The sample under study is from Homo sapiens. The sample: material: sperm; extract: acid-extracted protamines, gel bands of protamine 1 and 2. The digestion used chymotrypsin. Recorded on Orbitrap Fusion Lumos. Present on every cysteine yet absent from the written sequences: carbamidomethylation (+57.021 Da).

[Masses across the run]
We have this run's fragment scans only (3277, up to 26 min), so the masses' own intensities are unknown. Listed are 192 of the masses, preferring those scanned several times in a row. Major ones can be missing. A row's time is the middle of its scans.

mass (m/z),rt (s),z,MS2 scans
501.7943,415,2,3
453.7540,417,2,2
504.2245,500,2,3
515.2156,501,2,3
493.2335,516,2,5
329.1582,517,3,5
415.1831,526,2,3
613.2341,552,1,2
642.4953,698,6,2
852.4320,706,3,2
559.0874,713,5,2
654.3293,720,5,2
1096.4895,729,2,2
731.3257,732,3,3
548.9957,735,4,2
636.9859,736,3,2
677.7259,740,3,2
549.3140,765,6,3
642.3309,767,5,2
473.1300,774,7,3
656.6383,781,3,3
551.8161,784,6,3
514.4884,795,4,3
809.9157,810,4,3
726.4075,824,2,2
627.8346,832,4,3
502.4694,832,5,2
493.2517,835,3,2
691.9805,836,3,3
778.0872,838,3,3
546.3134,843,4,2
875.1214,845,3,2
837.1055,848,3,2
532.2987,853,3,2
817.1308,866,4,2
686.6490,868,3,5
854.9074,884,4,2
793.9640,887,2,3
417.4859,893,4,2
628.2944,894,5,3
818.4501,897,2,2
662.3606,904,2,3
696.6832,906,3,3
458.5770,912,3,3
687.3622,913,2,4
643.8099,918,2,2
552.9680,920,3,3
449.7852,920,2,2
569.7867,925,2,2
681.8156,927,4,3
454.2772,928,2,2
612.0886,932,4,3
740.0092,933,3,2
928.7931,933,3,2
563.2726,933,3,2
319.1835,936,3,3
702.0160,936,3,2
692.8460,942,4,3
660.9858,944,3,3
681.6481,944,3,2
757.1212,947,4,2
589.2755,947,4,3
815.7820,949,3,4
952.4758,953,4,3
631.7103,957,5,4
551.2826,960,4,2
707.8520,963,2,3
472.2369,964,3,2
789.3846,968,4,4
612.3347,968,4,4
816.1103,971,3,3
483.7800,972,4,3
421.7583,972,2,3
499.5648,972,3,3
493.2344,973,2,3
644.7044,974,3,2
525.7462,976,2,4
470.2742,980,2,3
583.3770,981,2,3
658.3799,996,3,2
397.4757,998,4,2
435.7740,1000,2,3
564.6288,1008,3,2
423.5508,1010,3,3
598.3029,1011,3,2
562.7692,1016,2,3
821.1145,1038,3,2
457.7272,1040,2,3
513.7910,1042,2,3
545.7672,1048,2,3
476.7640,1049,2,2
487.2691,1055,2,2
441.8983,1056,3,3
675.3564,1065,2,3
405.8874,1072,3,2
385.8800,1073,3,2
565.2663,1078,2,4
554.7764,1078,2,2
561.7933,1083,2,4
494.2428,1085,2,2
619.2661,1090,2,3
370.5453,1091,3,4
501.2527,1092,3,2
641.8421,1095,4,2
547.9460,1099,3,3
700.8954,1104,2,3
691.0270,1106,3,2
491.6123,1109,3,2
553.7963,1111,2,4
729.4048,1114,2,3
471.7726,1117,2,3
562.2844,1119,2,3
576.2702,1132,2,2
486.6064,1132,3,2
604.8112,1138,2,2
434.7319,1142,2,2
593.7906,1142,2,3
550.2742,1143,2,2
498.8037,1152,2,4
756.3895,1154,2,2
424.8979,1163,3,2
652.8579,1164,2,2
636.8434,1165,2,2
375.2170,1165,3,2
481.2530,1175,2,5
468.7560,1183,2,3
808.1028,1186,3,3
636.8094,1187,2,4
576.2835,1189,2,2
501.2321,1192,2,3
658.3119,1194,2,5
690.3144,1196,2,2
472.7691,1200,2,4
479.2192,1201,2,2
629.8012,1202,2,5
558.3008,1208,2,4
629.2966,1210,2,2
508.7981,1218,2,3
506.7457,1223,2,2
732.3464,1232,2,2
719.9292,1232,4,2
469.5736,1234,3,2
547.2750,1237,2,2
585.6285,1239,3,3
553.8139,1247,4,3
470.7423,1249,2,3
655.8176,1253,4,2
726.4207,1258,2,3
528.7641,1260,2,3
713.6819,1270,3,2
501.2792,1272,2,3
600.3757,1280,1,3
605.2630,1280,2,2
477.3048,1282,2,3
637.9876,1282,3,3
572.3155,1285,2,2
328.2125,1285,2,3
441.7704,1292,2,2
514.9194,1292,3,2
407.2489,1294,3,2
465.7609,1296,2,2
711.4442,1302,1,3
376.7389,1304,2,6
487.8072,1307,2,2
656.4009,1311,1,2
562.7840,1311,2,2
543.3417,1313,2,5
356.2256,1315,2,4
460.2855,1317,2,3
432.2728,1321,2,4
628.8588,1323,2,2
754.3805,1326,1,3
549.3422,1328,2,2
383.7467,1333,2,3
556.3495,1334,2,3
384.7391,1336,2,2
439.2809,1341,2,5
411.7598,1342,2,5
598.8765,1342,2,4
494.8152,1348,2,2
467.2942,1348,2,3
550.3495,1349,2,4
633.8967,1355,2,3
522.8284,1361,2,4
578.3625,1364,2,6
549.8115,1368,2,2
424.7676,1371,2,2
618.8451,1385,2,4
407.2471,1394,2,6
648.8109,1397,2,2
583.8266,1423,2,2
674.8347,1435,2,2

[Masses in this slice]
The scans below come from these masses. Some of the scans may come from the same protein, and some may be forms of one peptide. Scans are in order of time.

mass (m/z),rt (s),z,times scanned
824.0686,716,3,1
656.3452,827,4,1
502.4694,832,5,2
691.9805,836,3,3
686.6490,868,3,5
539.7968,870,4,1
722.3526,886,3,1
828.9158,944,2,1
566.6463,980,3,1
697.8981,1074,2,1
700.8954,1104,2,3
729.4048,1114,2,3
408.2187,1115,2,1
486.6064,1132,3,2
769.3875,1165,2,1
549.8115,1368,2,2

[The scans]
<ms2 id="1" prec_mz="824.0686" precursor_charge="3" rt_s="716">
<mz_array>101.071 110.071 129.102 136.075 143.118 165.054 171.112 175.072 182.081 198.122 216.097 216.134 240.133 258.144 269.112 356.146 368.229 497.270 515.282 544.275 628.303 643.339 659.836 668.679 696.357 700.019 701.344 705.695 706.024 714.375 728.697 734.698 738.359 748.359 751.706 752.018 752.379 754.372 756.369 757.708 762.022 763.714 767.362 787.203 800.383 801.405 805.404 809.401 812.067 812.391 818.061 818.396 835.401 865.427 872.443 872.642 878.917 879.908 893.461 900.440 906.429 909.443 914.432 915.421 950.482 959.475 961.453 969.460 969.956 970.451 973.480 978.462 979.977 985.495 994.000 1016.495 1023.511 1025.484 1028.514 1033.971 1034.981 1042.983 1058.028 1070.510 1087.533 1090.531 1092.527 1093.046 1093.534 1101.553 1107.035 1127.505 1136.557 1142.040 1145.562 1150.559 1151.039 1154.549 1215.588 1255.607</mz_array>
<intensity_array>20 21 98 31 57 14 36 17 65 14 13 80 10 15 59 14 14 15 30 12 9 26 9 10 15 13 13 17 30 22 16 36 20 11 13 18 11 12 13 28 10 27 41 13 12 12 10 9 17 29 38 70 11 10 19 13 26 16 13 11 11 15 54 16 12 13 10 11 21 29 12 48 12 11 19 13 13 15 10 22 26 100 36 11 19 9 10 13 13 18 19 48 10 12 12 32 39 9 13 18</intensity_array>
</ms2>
ID: GLSKEQASASGAQKGRTQGGSQSSY
Confidence in the match: 0.99
Protein: Semenogelin-2 (SEMG2, Q02383)
Peak identities: {"Q immonium": 101.07, "Y immonium": 136.08, "a2": 143.12, "b2": 171.11, "int. SS": 175.07, "y1": 182.08, "int. SK-H2O": 198.12, "int. SQ": 216.10, "int. SK": 216.13, "b3-H2O": 240.13, "b3": 258.14, "y2": 269.11, "y3": 356.15, "b4-H2O": 368.23, "b5-H2O": 497.27, "b5": 515.28, "b12^2": 544.28, "y12^2": 628.30, "b6": 643.34, "b7-H2O": 696.36, "b7": 714.38, "y22^3": 738.36, "y15^2": 756.37, "y23^3": 767.36, "b8": 801.41, "precursor-H2O^3": 818.06, "precursor-NH3^3": 818.40, "y17^2": 835.40, "b9": 872.44, "y18^2": 878.92, "b18^2": 893.46, "y19^2": 914.43, "b20^2": 950.48, "b10": 959.48, "y20-H2O^2": 969.46, "y20-NH3^2": 969.96, "y20-NH3^2 M+1": 970.45, "y20^2": 978.46, "b21-NH3^2": 985.50, "b21^2": 994.00, "b11": 1016.50, "y21-H2O^2": 1033.97, "y21^2": 1042.98, "b22^2": 1058.03, "b12-NH3": 1070.51, "b12": 1087.53, "b23-H2O^2": 1092.53, "b23-NH3^2": 1093.05, "b23^2": 1101.55, "y22^2": 1107.04, "y11": 1127.51, "b24-NH3^2": 1136.56, "y23-NH3^2": 1142.04, "y23^2": 1150.56, "b13": 1215.59, "y12": 1255.61}

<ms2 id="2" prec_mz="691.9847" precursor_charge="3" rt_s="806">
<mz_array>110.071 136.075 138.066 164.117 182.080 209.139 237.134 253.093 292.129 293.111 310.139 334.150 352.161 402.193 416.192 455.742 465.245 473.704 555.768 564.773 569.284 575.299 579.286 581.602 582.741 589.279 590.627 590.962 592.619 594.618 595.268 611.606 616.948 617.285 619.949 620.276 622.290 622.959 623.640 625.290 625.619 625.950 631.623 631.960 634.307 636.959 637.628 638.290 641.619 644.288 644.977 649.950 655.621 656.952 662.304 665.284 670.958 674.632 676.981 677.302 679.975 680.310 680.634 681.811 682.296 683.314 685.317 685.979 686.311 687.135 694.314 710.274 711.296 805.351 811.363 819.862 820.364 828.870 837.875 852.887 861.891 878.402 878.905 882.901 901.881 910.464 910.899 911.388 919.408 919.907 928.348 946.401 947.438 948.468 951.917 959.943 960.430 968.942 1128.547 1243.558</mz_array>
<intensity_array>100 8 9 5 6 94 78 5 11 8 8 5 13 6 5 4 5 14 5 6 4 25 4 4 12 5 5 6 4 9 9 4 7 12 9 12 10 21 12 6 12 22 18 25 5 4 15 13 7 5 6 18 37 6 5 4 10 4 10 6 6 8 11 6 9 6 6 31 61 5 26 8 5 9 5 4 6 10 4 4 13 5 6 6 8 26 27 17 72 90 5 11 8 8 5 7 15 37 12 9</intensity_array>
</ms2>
ID: HVDINDHDW(+31.99)TRKSQQY
Confidence in the match: 0.90
Protein: Semenogelin-2 (SEMG2, Q02383)
Peak identities: {"H immonium": 110.07, "Y immonium": 136.08, "y1": 182.08, "a2": 209.14, "b2": 237.13, "int. DH": 253.09, "y2-H2O": 292.13, "y2-NH3": 293.11, "y2": 310.14, "b3-H2O": 334.15, "b3": 352.16, "b7^2": 416.19, "y7^2": 455.74, "b4": 465.25, "b8^2": 473.70, "y8-H2O^2": 555.77, "y8^2": 564.77, "b5": 579.29, "b9^2": 582.74, "y9^2": 622.29, "y10-H2O^2": 681.81, "y10-NH3^2": 682.30, "precursor-H2O^3": 685.98, "precursor-NH3^3": 686.31, "b6": 694.31, "y12^2": 805.35, "y13-H2O^2": 852.89, "y13^2": 861.89, "b14^2": 882.90, "y7": 910.46, "y14-NH3^2": 910.90, "y14^2": 919.41, "y14^2 M+1": 919.91, "b8": 946.40, "y15-H2O^2": 959.94, "y15-NH3^2": 960.43, "y15^2": 968.94, "y8": 1128.55, "y9": 1243.56}

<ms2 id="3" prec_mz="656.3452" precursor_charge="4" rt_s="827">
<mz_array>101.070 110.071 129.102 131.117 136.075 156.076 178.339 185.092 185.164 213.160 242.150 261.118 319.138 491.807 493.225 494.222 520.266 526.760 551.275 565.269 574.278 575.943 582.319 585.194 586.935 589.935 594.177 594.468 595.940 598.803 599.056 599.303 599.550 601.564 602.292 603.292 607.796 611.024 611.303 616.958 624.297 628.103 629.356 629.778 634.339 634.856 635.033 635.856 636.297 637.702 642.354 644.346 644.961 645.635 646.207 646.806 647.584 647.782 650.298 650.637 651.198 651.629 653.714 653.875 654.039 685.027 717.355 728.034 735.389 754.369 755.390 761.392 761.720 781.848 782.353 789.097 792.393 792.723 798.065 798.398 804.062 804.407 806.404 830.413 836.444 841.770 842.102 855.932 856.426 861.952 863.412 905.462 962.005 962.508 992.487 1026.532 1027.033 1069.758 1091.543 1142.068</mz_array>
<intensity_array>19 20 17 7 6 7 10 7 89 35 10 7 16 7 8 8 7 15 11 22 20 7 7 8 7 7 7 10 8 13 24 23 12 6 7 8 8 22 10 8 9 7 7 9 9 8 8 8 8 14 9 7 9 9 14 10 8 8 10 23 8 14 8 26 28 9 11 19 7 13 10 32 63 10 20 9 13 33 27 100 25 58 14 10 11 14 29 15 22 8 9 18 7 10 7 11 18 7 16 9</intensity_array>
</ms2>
ID: VLQTEELVVNKQQRETKNSHQN
Confidence in the match: 0.90
Protein: Semenogelin-2 (SEMG2, Q02383)
Peak identities: {"Q immonium": 101.07, "H immonium": 110.07, "a2": 185.16, "b2": 213.16, "y2": 261.12, "y19^3": 761.39, "y19^3 M+1": 761.72, "y20^3": 804.06, "y13^2": 806.40, "y21^3": 841.77, "y21^3 M+1": 842.10, "y14^2": 855.93, "y14^2 M+1": 856.43, "y15^2": 905.46, "y16^2": 962.01, "y16^2 M+1": 962.51, "y17^2": 1026.53, "y17^2 M+1": 1027.03}

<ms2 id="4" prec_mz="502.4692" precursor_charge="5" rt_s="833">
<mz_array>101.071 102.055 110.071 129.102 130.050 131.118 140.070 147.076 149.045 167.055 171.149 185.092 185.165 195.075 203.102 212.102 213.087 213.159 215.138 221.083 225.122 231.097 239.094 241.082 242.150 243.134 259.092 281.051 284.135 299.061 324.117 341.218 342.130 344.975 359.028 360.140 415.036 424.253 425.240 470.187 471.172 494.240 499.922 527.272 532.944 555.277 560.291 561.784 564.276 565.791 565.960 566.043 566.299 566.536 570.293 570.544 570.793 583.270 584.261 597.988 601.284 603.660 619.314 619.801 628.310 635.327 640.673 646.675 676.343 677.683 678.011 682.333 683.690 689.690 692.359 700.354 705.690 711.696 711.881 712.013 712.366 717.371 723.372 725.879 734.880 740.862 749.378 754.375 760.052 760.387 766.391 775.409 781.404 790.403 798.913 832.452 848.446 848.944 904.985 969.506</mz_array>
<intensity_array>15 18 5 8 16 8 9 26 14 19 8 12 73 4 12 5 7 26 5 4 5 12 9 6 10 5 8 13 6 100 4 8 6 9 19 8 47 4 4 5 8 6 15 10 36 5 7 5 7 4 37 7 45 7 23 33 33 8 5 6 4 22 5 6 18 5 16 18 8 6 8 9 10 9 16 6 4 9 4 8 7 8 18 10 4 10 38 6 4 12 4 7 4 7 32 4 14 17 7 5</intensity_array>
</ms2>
Compared with scan 3, this peptide measures about 114.04 Da lighter. The peaks in common include that scan's b2. Shifted by that mass, divided by the ion's charge: that scan's y2 to 147.08 (y1 here), y13^2 to 749.38 (y12^2 here), y14^2 to 798.91 (y13^2 here), y15^2 to 848.45 (y14^2 here), y16^2 to 904.99 (y15^2 here).
ID: VLQTEELVVNKQQRETKNSHQ
Confidence in the match: 0.99
Protein: Semenogelin-2 (SEMG2, Q02383)
Peak identities: {"Q immonium": 101.07, "E immonium": 102.06, "H immonium": 110.07, "y1-NH3": 130.05, "y1": 147.08, "a2": 185.17, "b2": 213.16, "y2": 284.14, "b3": 341.22, "int. TEE-H2O": 342.13, "int. TEE": 360.14, "b4-H2O": 424.25, "b4-NH3": 425.24, "y12^3": 499.92, "y13^3": 532.94, "y9-H2O^2": 555.28, "y9^2": 564.28, "y15^3": 603.66, "y10-NH3^2": 619.80, "y10^2": 628.31, "y16^3": 646.68, "b6-H2O": 682.33, "y17^3": 689.69, "y11^2": 692.36, "b6": 700.35, "y18^3": 723.37, "y12-NH3^2": 740.86, "y12^2": 749.38, "y13-NH3^2": 790.40, "y13^2": 798.91, "y14^2": 848.45, "y14^2 M+1": 848.94, "y15^2": 904.99, "y16^2": 969.51}

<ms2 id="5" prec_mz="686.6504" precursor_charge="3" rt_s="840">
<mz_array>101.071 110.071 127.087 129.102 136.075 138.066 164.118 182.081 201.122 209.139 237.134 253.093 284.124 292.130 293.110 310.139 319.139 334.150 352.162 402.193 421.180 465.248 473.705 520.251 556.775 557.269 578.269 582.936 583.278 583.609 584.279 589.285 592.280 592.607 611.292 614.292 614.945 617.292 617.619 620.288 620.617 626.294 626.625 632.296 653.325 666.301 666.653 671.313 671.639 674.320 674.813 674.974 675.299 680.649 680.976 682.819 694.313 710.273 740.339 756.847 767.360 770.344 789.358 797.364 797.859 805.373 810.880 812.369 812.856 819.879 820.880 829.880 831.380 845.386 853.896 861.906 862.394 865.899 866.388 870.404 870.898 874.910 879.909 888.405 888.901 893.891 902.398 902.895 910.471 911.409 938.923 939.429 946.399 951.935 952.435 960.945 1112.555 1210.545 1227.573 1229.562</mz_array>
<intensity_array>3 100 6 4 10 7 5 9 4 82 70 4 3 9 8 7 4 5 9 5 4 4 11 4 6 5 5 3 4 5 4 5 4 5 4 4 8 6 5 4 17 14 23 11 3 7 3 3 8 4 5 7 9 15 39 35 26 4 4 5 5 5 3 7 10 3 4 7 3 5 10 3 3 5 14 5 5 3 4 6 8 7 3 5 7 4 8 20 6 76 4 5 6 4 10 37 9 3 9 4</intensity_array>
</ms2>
Relative to scan 2, the neutral mass is about 16.00 Da lighter. Recurring here: that scan's b3, b4, b6, b8, b8^2, y1, y2 and y7. Moved by the same mass, divided by the ion's charge: that scan's b14^2 to 874.91, y8 to 1112.56, y8^2 to 556.78, y9 to 1227.57, y9^2 to 614.29.
ID: HVDINDHDW(+15.99)TRKSQQY
Confidence in the match: 0.90
Protein: Semenogelin-2 (SEMG2, Q02383)
Peak identities: {"Q immonium": 101.07, "H immonium": 110.07, "Y immonium": 136.08, "y1": 182.08, "a2": 209.14, "b2": 237.13, "int. DH": 253.09, "y2-H2O": 292.13, "y2-NH3": 293.11, "y2": 310.14, "b3-H2O": 334.15, "b3": 352.16, "b4": 465.25, "b8^2": 473.71, "y8^2": 556.78, "y9^2": 614.29, "y5": 653.33, "precursor-H2O^3": 680.65, "precursor-NH3^3": 680.98, "y10^2": 682.82, "b6": 694.31, "y11^2": 740.34, "b12^2": 767.36, "y12^2": 797.36, "y12^2 M+1": 797.86, "b13^2": 810.88, "b7": 831.38, "y13-NH3^2": 845.39, "y13^2": 853.90, "b14-H2O^2": 865.90, "b14-NH3^2": 866.39, "b14^2": 874.91, "y14-H2O^2": 902.40, "y14-NH3^2": 902.90, "y7": 910.47, "y14^2": 911.41, "b8": 946.40, "y15-H2O^2": 951.94, "y15-NH3^2": 952.44, "y15^2": 960.95, "y8": 1112.56, "y9-NH3": 1210.55, "y9": 1227.57}

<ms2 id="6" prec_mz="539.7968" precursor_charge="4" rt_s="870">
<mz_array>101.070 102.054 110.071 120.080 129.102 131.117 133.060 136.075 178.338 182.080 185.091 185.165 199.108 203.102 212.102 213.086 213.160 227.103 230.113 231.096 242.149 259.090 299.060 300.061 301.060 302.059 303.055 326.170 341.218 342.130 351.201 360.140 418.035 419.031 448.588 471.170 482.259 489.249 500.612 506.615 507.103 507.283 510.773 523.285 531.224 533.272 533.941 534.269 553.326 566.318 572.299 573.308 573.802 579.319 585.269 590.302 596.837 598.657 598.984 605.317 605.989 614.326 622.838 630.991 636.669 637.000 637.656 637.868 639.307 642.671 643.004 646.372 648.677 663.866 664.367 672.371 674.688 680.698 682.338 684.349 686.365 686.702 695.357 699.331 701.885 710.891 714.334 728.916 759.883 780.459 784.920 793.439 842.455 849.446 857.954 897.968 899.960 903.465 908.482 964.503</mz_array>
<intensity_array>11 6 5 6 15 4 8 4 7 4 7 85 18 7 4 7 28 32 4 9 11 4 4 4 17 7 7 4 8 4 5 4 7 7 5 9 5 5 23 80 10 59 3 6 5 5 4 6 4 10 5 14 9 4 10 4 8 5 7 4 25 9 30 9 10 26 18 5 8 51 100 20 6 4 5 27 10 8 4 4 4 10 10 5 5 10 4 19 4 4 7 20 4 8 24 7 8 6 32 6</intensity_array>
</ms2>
Compared with scan 4, this peptide measures about 352.15 Da lighter. The peaks in common include scan 4's b2 and b3. Moved by the same mass, divided by the ion's charge: scan 4's y12^2 to 573.31 (y9^2 here), y13^2 to 622.84 (y10^2 here), y14^2 to 672.37 (y11^2 here), y15^2 to 728.92 (y12^2 here), y16^2 to 793.44 (y13^2 here).
ID: VLQTEELVVNKQQRETKN
Confidence in the match: 0.99
Protein: Semenogelin-2 (SEMG2, Q02383)
Peak identities: {"Q immonium": 101.07, "E immonium": 102.05, "y1": 133.06, "a2": 185.17, "b2": 213.16, "b3": 341.22, "int. TEE-H2O": 342.13, "int. TEE": 360.14, "y11^3": 448.59, "y8-H2O^2": 507.28, "y14^3": 572.30, "y9^2": 573.31, "y15^3": 605.99, "y10-NH3^2": 614.33, "y10^2": 622.84, "y16^3": 648.68, "y11-NH3^2": 663.87, "y11-NH3^2 M+1": 664.37, "y11^2": 672.37, "b6-H2O": 682.34, "y17^3": 686.37, "y17^3 M+1": 686.70, "y12^2": 728.92, "y13-NH3^2": 784.92, "y13^2": 793.44, "y14-NH3^2": 849.45, "y14^2": 857.95, "y15-NH3^2": 899.96, "y7": 903.47, "y15^2": 908.48}

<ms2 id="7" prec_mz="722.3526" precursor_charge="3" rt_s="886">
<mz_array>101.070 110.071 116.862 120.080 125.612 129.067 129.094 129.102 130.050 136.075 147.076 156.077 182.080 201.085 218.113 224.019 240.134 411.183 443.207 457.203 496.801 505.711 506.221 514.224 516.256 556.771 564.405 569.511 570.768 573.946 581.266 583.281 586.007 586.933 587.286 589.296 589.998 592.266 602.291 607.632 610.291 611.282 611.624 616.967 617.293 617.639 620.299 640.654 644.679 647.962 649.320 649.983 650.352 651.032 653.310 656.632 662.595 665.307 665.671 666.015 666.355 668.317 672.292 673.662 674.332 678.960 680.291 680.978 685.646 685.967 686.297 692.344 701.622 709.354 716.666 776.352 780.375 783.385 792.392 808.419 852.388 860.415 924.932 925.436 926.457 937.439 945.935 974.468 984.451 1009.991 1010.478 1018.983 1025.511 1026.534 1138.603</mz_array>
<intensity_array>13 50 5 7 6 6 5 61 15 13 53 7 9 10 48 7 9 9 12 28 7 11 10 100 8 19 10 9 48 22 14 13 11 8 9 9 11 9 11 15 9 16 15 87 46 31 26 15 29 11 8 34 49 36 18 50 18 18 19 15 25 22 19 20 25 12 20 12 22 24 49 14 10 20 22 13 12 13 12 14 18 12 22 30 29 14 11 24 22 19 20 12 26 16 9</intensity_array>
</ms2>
ID: KQESSESHNIVITEHEVAQ
Confidence in the match: 0.99
Protein: Semenogelin-2 (SEMG2, Q02383)
Peak identities: {"Q immonium": 101.07, "H immonium": 110.07, "b2-H2O^2": 120.08, "y1-NH3": 130.05, "y1": 147.08, "y2-NH3": 201.09, "y2": 218.11, "b2-NH3": 240.13, "b8^2": 457.20, "b9-NH3^2": 505.71, "b9^2": 514.22, "b10^2": 570.77, "y5": 583.28, "b11^2": 620.30, "b6-NH3": 672.29, "precursor-NH3^3": 716.67, "b14-NH3^2": 783.39, "b15^2": 860.42, "b16^2": 924.93, "b16^2 M+1": 925.44, "y8": 926.46, "y17-H2O^2": 945.94, "b17^2": 974.47, "b18^2": 1009.99, "y18-NH3^2": 1010.48, "y18^2": 1018.98, "y9": 1025.51, "y10": 1138.60}

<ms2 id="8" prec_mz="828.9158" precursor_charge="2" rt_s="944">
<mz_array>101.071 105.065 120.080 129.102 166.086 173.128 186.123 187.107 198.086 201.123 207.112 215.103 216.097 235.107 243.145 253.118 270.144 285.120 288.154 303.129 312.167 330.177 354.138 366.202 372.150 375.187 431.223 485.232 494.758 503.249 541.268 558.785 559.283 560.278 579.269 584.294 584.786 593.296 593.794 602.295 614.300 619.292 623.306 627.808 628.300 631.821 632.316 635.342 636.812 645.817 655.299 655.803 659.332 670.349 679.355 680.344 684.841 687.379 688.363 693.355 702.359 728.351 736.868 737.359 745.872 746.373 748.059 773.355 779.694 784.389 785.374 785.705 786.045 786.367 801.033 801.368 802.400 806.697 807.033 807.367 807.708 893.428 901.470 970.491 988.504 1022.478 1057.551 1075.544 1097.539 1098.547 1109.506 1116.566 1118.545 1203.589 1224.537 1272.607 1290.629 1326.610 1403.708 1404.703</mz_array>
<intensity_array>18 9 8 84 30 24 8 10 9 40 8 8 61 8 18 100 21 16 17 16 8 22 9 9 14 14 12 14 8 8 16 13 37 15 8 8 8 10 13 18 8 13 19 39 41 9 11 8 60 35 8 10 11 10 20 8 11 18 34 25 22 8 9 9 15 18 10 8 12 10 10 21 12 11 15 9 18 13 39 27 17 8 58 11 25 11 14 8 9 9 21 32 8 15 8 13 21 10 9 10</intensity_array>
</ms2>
ID: GGKSTQKDVSQSSISF via the M+1 peak
Confidence in the match: 0.99
Protein: Semenogelin-2 (SEMG2, Q02383)
Peak identities: {"Q immonium": 101.07, "F immonium": 120.08, "y1": 166.09, "int. SI-CO": 173.13, "int. GK": 186.12, "int. VS": 187.11, "int. SQ-H2O": 198.09, "int. SI": 201.12, "int. DV": 215.10, "int. SQ": 216.10, "y2-H2O": 235.11, "b3": 243.15, "y2": 253.12, "int. SSI-H2O": 270.14, "int. SQS-H2O": 285.12, "int. SSI": 288.15, "int. SQS": 303.13, "b4-H2O": 312.17, "b4": 330.18, "y3": 366.20, "int. SSIS": 375.19, "b5": 431.22, "b10^2": 494.76, "b6-H2O": 541.27, "b11^2": 558.79, "b6": 559.28, "b12-H2O^2": 593.30, "b12-NH3^2": 593.79, "b12^2": 602.30, "b13-H2O^2": 636.81, "b13^2": 645.82, "b7-NH3": 670.35, "b7": 687.38, "b14-H2O^2": 693.36, "b14^2": 702.36, "b15-H2O^2": 736.87, "b15^2": 745.87, "b15^2 M+1": 746.37, "b8-H2O": 784.39, "b8-NH3": 785.37, "b8": 802.40, "b9": 901.47, "b10-H2O": 970.49, "b10": 988.50, "y10": 1097.54, "b11-H2O": 1098.55, "b11": 1116.57, "b12": 1203.59, "b13-H2O": 1272.61, "b13": 1290.63, "b14": 1403.71, "b14 M+1": 1404.70}

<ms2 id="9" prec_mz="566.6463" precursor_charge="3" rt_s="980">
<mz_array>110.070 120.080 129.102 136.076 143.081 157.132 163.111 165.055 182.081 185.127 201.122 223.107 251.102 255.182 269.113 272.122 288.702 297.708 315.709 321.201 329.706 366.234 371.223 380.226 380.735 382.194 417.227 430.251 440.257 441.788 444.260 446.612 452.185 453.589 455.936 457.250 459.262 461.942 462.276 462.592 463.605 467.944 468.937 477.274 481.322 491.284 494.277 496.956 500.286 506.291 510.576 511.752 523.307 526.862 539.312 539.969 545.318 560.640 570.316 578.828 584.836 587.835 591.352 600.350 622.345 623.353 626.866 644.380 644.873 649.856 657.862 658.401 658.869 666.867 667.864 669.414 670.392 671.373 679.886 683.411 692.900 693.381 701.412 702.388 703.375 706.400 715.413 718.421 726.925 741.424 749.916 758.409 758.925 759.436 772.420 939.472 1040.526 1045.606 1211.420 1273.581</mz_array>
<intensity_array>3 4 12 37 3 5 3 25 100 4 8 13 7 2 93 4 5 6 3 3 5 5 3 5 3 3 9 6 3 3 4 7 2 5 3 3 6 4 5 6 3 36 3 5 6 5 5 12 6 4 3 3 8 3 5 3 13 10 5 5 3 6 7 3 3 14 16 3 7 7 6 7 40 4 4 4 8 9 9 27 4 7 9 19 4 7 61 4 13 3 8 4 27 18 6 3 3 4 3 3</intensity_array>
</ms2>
ID: RM(+15.99)IKLTTGKEAALSY
Confidence in the match: 0.99
Protein: Phospholipase A2, membrane associated (PLA2G2A, P14555)
Peak identities: {"Y immonium": 136.08, "int. AA": 143.08, "int. AL-CO": 157.13, "y1": 182.08, "int. AL": 185.13, "int. LS": 201.12, "y2-H2O": 251.10, "y2": 269.11, "int. EAA": 272.12, "b5^2": 329.71, "b6-H2O^2": 371.22, "b6^2": 380.23, "y3": 382.19, "b3": 417.23, "b8^2": 459.26, "b4-CH4SO": 481.32, "y10-H2O^2": 511.75, "b9^2": 523.31, "b4": 545.32, "precursor-H2O^3": 560.64, "b10-H2O^2": 578.83, "b10^2": 587.84, "b11^2": 623.35, "b12-H2O^2": 649.86, "b5": 658.40, "b12^2": 658.87, "b13-H2O^2": 706.40, "b13^2": 715.41, "b14-H2O^2": 749.92, "b14^2": 758.93, "b6": 759.44, "y9": 939.47, "y10": 1040.53, "b9": 1045.61}

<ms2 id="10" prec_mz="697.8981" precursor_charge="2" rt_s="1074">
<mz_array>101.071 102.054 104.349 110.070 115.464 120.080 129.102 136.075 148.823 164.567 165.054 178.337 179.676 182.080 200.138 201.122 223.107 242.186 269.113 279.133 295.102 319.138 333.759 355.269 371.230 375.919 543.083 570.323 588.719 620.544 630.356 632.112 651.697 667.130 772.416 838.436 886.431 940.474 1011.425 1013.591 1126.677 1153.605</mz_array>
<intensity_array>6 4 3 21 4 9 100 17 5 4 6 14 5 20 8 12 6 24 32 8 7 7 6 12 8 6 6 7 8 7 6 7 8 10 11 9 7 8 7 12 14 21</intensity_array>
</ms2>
Compared with scan 9, this peptide measures about 303.14 Da lighter. Recurring here: scan 9's y1 and y2. Shifted by that mass: that scan's b4 to 242.19 (b2 here), b5 to 355.27 (b3 here).
ID: IKLTTGKEAALSY
Confidence in the match: 0.99
Protein: Phospholipase A2, membrane associated (PLA2G2A, P14555)
Peak identities: {"E immonium": 102.05, "Y immonium": 136.08, "y1": 182.08, "b2": 242.19, "y2": 269.11, "b3": 355.27, "y8": 838.44, "b10": 1013.59, "b11": 1126.68, "y11": 1153.61}

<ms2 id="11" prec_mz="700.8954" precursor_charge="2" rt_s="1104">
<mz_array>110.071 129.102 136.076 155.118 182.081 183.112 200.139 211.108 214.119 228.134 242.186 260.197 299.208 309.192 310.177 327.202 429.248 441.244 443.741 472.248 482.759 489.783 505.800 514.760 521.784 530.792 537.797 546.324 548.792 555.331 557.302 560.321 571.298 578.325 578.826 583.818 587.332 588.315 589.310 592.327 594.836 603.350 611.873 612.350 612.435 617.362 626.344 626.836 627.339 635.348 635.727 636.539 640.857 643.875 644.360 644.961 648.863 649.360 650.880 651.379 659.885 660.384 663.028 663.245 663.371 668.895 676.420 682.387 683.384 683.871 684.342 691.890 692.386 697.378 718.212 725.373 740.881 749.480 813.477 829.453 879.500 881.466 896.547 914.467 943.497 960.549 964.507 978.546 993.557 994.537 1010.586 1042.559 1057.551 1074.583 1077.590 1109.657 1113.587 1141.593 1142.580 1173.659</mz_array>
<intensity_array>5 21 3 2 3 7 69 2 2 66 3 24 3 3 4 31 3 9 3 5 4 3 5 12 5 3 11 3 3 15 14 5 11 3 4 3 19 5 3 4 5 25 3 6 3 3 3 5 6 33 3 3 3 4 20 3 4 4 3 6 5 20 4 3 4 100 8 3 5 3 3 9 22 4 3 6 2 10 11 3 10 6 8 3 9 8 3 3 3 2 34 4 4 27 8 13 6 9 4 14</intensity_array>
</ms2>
ID: NLVNFHRM(+15.99)IKL
Confidence in the match: 0.99
Protein: Phospholipase A2, membrane associated (PLA2G2A, P14555)
Peak identities: {"H immonium": 110.07, "a2": 200.14, "b2-NH3": 211.11, "int. VN": 214.12, "b2": 228.13, "y2-H2O": 242.19, "y2": 260.20, "a3": 299.21, "b3-H2O": 309.19, "b3-NH3": 310.18, "b3": 327.20, "b4": 441.24, "y8-CH4SO^2": 505.80, "b8^2": 514.76, "y8^2": 537.80, "y9-CH4SO^2": 555.33, "a5": 560.32, "b9^2": 571.30, "y9^2": 587.33, "b5": 588.32, "y10-CH4SO^2": 611.87, "b10-H2O^2": 626.34, "b10-NH3^2": 626.84, "b10-NH3^2 M+1": 627.34, "b10^2": 635.35, "y10^2": 643.88, "precursor-CH4SO^2": 668.90, "y5": 676.42, "precursor-H2O^2": 691.89, "precursor-NH3^2": 692.39, "a6": 697.38, "b6": 725.37, "y6-CH4SO": 749.48, "y6": 813.48, "b7": 881.47, "y7-CH4SO": 896.55, "y7": 960.55, "b8-CH4SO": 964.51, "y8-CH4SO": 1010.59, "y8": 1074.58, "b9-CH4SO": 1077.59, "y9-CH4SO": 1109.66, "b9": 1141.59, "y9": 1173.66}

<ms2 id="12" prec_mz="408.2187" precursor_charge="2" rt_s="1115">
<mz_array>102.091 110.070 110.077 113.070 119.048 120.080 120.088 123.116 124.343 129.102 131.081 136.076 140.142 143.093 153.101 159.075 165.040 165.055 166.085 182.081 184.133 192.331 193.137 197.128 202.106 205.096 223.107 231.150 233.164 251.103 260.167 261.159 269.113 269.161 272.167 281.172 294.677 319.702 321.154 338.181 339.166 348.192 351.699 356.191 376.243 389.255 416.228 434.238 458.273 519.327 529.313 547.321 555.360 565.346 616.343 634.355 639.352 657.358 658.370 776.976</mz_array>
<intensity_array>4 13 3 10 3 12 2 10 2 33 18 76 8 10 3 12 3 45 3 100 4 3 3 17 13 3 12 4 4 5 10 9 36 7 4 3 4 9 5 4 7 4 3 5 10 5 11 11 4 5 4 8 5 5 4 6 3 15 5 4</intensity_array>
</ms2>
ID: GTKFLSY
Confidence in the match: 0.98
Protein: Phospholipase A2, membrane associated (PLA2G2A, P14555)
Peak identities: {"F immonium": 120.08, "a2": 131.08, "Y immonium": 136.08, "b2": 159.08, "y1": 182.08, "int. FL-CO": 233.16, "y2-H2O": 251.10, "int. FL": 261.16, "y2": 269.11, "b3-H2O": 269.16, "int. FLS": 348.19, "int. KFL": 389.26, "b4-H2O": 416.23, "b4": 434.24, "a5": 519.33, "b5-H2O": 529.31, "b5": 547.32, "b6-H2O": 616.34, "b6": 634.36, "y5-H2O": 639.35, "y5": 657.36}

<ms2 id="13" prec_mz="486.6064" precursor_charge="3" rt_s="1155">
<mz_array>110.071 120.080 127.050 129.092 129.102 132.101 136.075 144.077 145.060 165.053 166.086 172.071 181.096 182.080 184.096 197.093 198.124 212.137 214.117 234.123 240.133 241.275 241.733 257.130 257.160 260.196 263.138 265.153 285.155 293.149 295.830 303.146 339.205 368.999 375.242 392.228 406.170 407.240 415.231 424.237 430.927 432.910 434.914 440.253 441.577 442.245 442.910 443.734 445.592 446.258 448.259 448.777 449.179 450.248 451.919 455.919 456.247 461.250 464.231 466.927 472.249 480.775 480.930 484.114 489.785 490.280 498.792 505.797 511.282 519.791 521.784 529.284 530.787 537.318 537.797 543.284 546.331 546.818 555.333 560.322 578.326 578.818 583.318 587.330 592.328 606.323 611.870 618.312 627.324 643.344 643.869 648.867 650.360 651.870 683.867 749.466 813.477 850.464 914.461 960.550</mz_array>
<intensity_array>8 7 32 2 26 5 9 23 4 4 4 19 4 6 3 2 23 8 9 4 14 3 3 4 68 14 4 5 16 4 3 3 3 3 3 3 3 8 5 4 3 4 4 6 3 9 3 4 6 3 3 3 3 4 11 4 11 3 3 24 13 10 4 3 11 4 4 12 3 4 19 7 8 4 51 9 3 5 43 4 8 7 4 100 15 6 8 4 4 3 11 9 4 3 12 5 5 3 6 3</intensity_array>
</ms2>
Relative to scan 11, the neutral mass is about 57.02 Da heavier. The peaks in common include scan 11's y2, y6, y7, y8^2, y9^2 and y10^2. Moved by the same mass: scan 11's b2 to 285.16 (b3 here).
ID: GNLVNFHRM(+15.99)IKL
Confidence in the match: 0.90
Alternative assignments: GNLVNFH(+15.99)RMIKL, 0.10
Protein: Phospholipase A2, membrane associated (PLA2G2A, P14555)
Peak identities for the first candidate: {"H immonium": 110.07, "F immonium": 120.08, "y1": 132.10, "a2": 144.08, "b2": 172.07, "a3": 257.16, "y2": 260.20, "b3": 285.16, "y6-CH4SO^2": 375.24, "y6^2": 407.24, "y7-CH4SO^2": 448.78, "y7^2": 480.78, "precursor-NH3^3": 480.93, "y8-CH4SO^2": 505.80, "y8-NH3^2": 529.28, "y8^2": 537.80, "y9-CH4SO^2": 555.33, "y9-NH3^2": 578.82, "y9^2": 587.33, "y10-CH4SO^2": 611.87, "b6-H2O": 627.32, "y10^2": 643.87, "y6": 813.48, "y7": 960.55}

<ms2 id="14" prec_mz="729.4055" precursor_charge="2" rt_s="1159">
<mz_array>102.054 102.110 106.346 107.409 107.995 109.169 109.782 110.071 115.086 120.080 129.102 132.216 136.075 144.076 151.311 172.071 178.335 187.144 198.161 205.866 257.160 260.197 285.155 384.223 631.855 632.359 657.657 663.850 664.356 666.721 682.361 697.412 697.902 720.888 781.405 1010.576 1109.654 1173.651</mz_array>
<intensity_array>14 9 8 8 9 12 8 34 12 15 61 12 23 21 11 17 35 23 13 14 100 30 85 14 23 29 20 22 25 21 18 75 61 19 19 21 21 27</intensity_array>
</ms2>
The same neutral mass as scan 13, at another charge and at about the same time. The peaks in common include scan 13's b2, b3 and y2.
ID: GNLVNFHRM(+15.99)IKL
Confidence in the match: 0.75
Alternative assignments: GNLVNFH(+15.99)RMIKL, 0.05
Protein: Phospholipase A2, membrane associated (PLA2G2A, P14555), if the peptide is right
Peak identities for the first candidate: {"H immonium": 110.07, "F immonium": 120.08, "a2": 144.08, "b2": 172.07, "a3": 257.16, "y2": 260.20, "b3": 285.16, "b4": 384.22, "b11^2": 663.85, "b11^2 M+1": 664.36, "precursor-NH3^2": 720.89, "y9-CH4SO": 1109.65, "y9": 1173.65}

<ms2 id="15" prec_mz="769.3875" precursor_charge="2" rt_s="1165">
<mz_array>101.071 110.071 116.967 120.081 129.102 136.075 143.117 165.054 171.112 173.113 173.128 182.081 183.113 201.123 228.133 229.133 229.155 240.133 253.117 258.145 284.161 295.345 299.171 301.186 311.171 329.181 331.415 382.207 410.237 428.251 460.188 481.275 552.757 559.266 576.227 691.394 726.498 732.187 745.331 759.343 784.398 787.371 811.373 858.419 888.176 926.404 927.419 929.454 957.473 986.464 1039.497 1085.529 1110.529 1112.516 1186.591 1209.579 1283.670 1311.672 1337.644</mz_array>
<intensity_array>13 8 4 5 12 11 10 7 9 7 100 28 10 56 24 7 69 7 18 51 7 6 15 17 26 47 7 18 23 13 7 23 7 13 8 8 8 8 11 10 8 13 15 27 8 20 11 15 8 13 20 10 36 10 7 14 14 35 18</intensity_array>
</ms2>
ID: TVGAVALDCKGNVAY
Confidence in the match: 0.99
Protein: Isoaspartyl peptidase/L-asparaginase (ASRGL1, Q7L266)
Peak identities: {"Y immonium": 136.08, "int. AV-CO": 143.12, "int. AV": 171.11, "a2": 173.13, "y1": 182.08, "b2-H2O": 183.11, "b2": 201.12, "int. VGA": 228.13, "b3-H2O": 240.13, "y2": 253.12, "b3": 258.15, "int. GAVA": 299.17, "a4": 301.19, "b4-H2O": 311.17, "b4": 329.18, "b5-H2O": 410.24, "b5": 428.25, "int. ALDC": 460.19, "b6-H2O": 481.28, "y7": 811.37, "y8": 926.40, "y9": 1039.50, "y10": 1110.53, "b12": 1186.59, "y11": 1209.58, "y13": 1337.64}

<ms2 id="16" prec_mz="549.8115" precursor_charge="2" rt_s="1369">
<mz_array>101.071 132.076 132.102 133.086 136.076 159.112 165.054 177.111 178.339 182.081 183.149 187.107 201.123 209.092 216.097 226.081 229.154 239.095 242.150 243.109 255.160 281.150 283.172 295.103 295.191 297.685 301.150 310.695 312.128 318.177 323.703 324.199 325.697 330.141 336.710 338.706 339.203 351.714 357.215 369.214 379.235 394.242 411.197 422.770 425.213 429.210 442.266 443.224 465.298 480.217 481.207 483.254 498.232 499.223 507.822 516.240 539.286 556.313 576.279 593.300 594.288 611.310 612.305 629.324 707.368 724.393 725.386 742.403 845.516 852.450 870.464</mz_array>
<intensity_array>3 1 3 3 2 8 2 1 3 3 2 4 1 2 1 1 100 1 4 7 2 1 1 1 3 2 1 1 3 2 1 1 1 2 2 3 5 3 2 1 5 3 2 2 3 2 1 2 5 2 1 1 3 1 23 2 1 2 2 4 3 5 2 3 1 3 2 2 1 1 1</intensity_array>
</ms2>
ID: SVNQSLLQPL
Confidence in the match: 0.99
Protein: Keratin, type II cytoskeletal 2 epidermal (KRT2, P35908) (or a close relative), a common contaminant
Peak identities: {"Q immonium": 101.07, "y1": 132.10, "a2": 159.11, "b2": 187.11, "int. SL": 201.12, "int. QS": 216.10, "y2": 229.15, "int. LQ": 242.15, "int. NQ": 243.11, "b3": 301.15, "int. NQS-H2O": 312.13, "int. NQS": 330.14, "y3-H2O": 339.20, "y3": 357.22, "b4-H2O": 411.20, "b4": 429.21, "int. QSLL": 442.27, "int. NQSL": 443.22, "b5-H2O": 498.23, "b5": 516.24, "b6-H2O": 611.31, "b6": 629.32, "b7-H2O": 724.39, "b7-NH3": 725.39, "b7": 742.40, "b8-H2O": 852.45, "b8": 870.46}

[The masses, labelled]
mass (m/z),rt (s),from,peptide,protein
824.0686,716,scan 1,GLSKEQASASGAQKGRTQGGSQSSY,SEMG2
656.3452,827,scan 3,VLQTEELVVNKQQRETKNSHQN,SEMG2
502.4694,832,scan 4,VLQTEELVVNKQQRETKNSHQ,SEMG2
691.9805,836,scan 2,HVDINDHDW(+31.99)TRKSQQY,SEMG2
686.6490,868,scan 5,HVDINDHDW(+15.99)TRKSQQY,SEMG2
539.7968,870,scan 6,VLQTEELVVNKQQRETKN,SEMG2
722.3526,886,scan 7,KQESSESHNIVITEHEVAQ,SEMG2
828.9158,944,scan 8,GGKSTQKDVSQSSISF via the M+1 peak,SEMG2
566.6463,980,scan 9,RM(+15.99)IKLTTGKEAALSY,PLA2G2A
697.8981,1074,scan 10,IKLTTGKEAALSY,PLA2G2A
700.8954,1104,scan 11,NLVNFHRM(+15.99)IKL,PLA2G2A
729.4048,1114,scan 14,GNLVNFHRM(+15.99)IKL (uncertain),"PLA2G2A, if the peptide is right"
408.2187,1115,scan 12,GTKFLSY,PLA2G2A
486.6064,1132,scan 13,GNLVNFHRM(+15.99)IKL (site uncertain),PLA2G2A
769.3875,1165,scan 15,TVGAVALDCKGNVAY,ASRGL1
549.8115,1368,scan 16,SVNQSLLQPL,"KRT2 (or a close relative), a contaminant"

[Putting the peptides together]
- Scans 1, 2, 3, 4, 5, 6, 7 and 8: 7 peptides of Semenogelin-2 (SEMG2, Q02383). These scans cover residues 70-85, 170-216, 481-496 and 547-565 of its 582 residues.
- Scans 9, 10, 11, 12 and 13: 5 peptides of Phospholipase A2, membrane associated (PLA2G2A, P14555). These scans cover residues 20-41 and 80-86 of its 144 residues. Scan 14 may belong here too.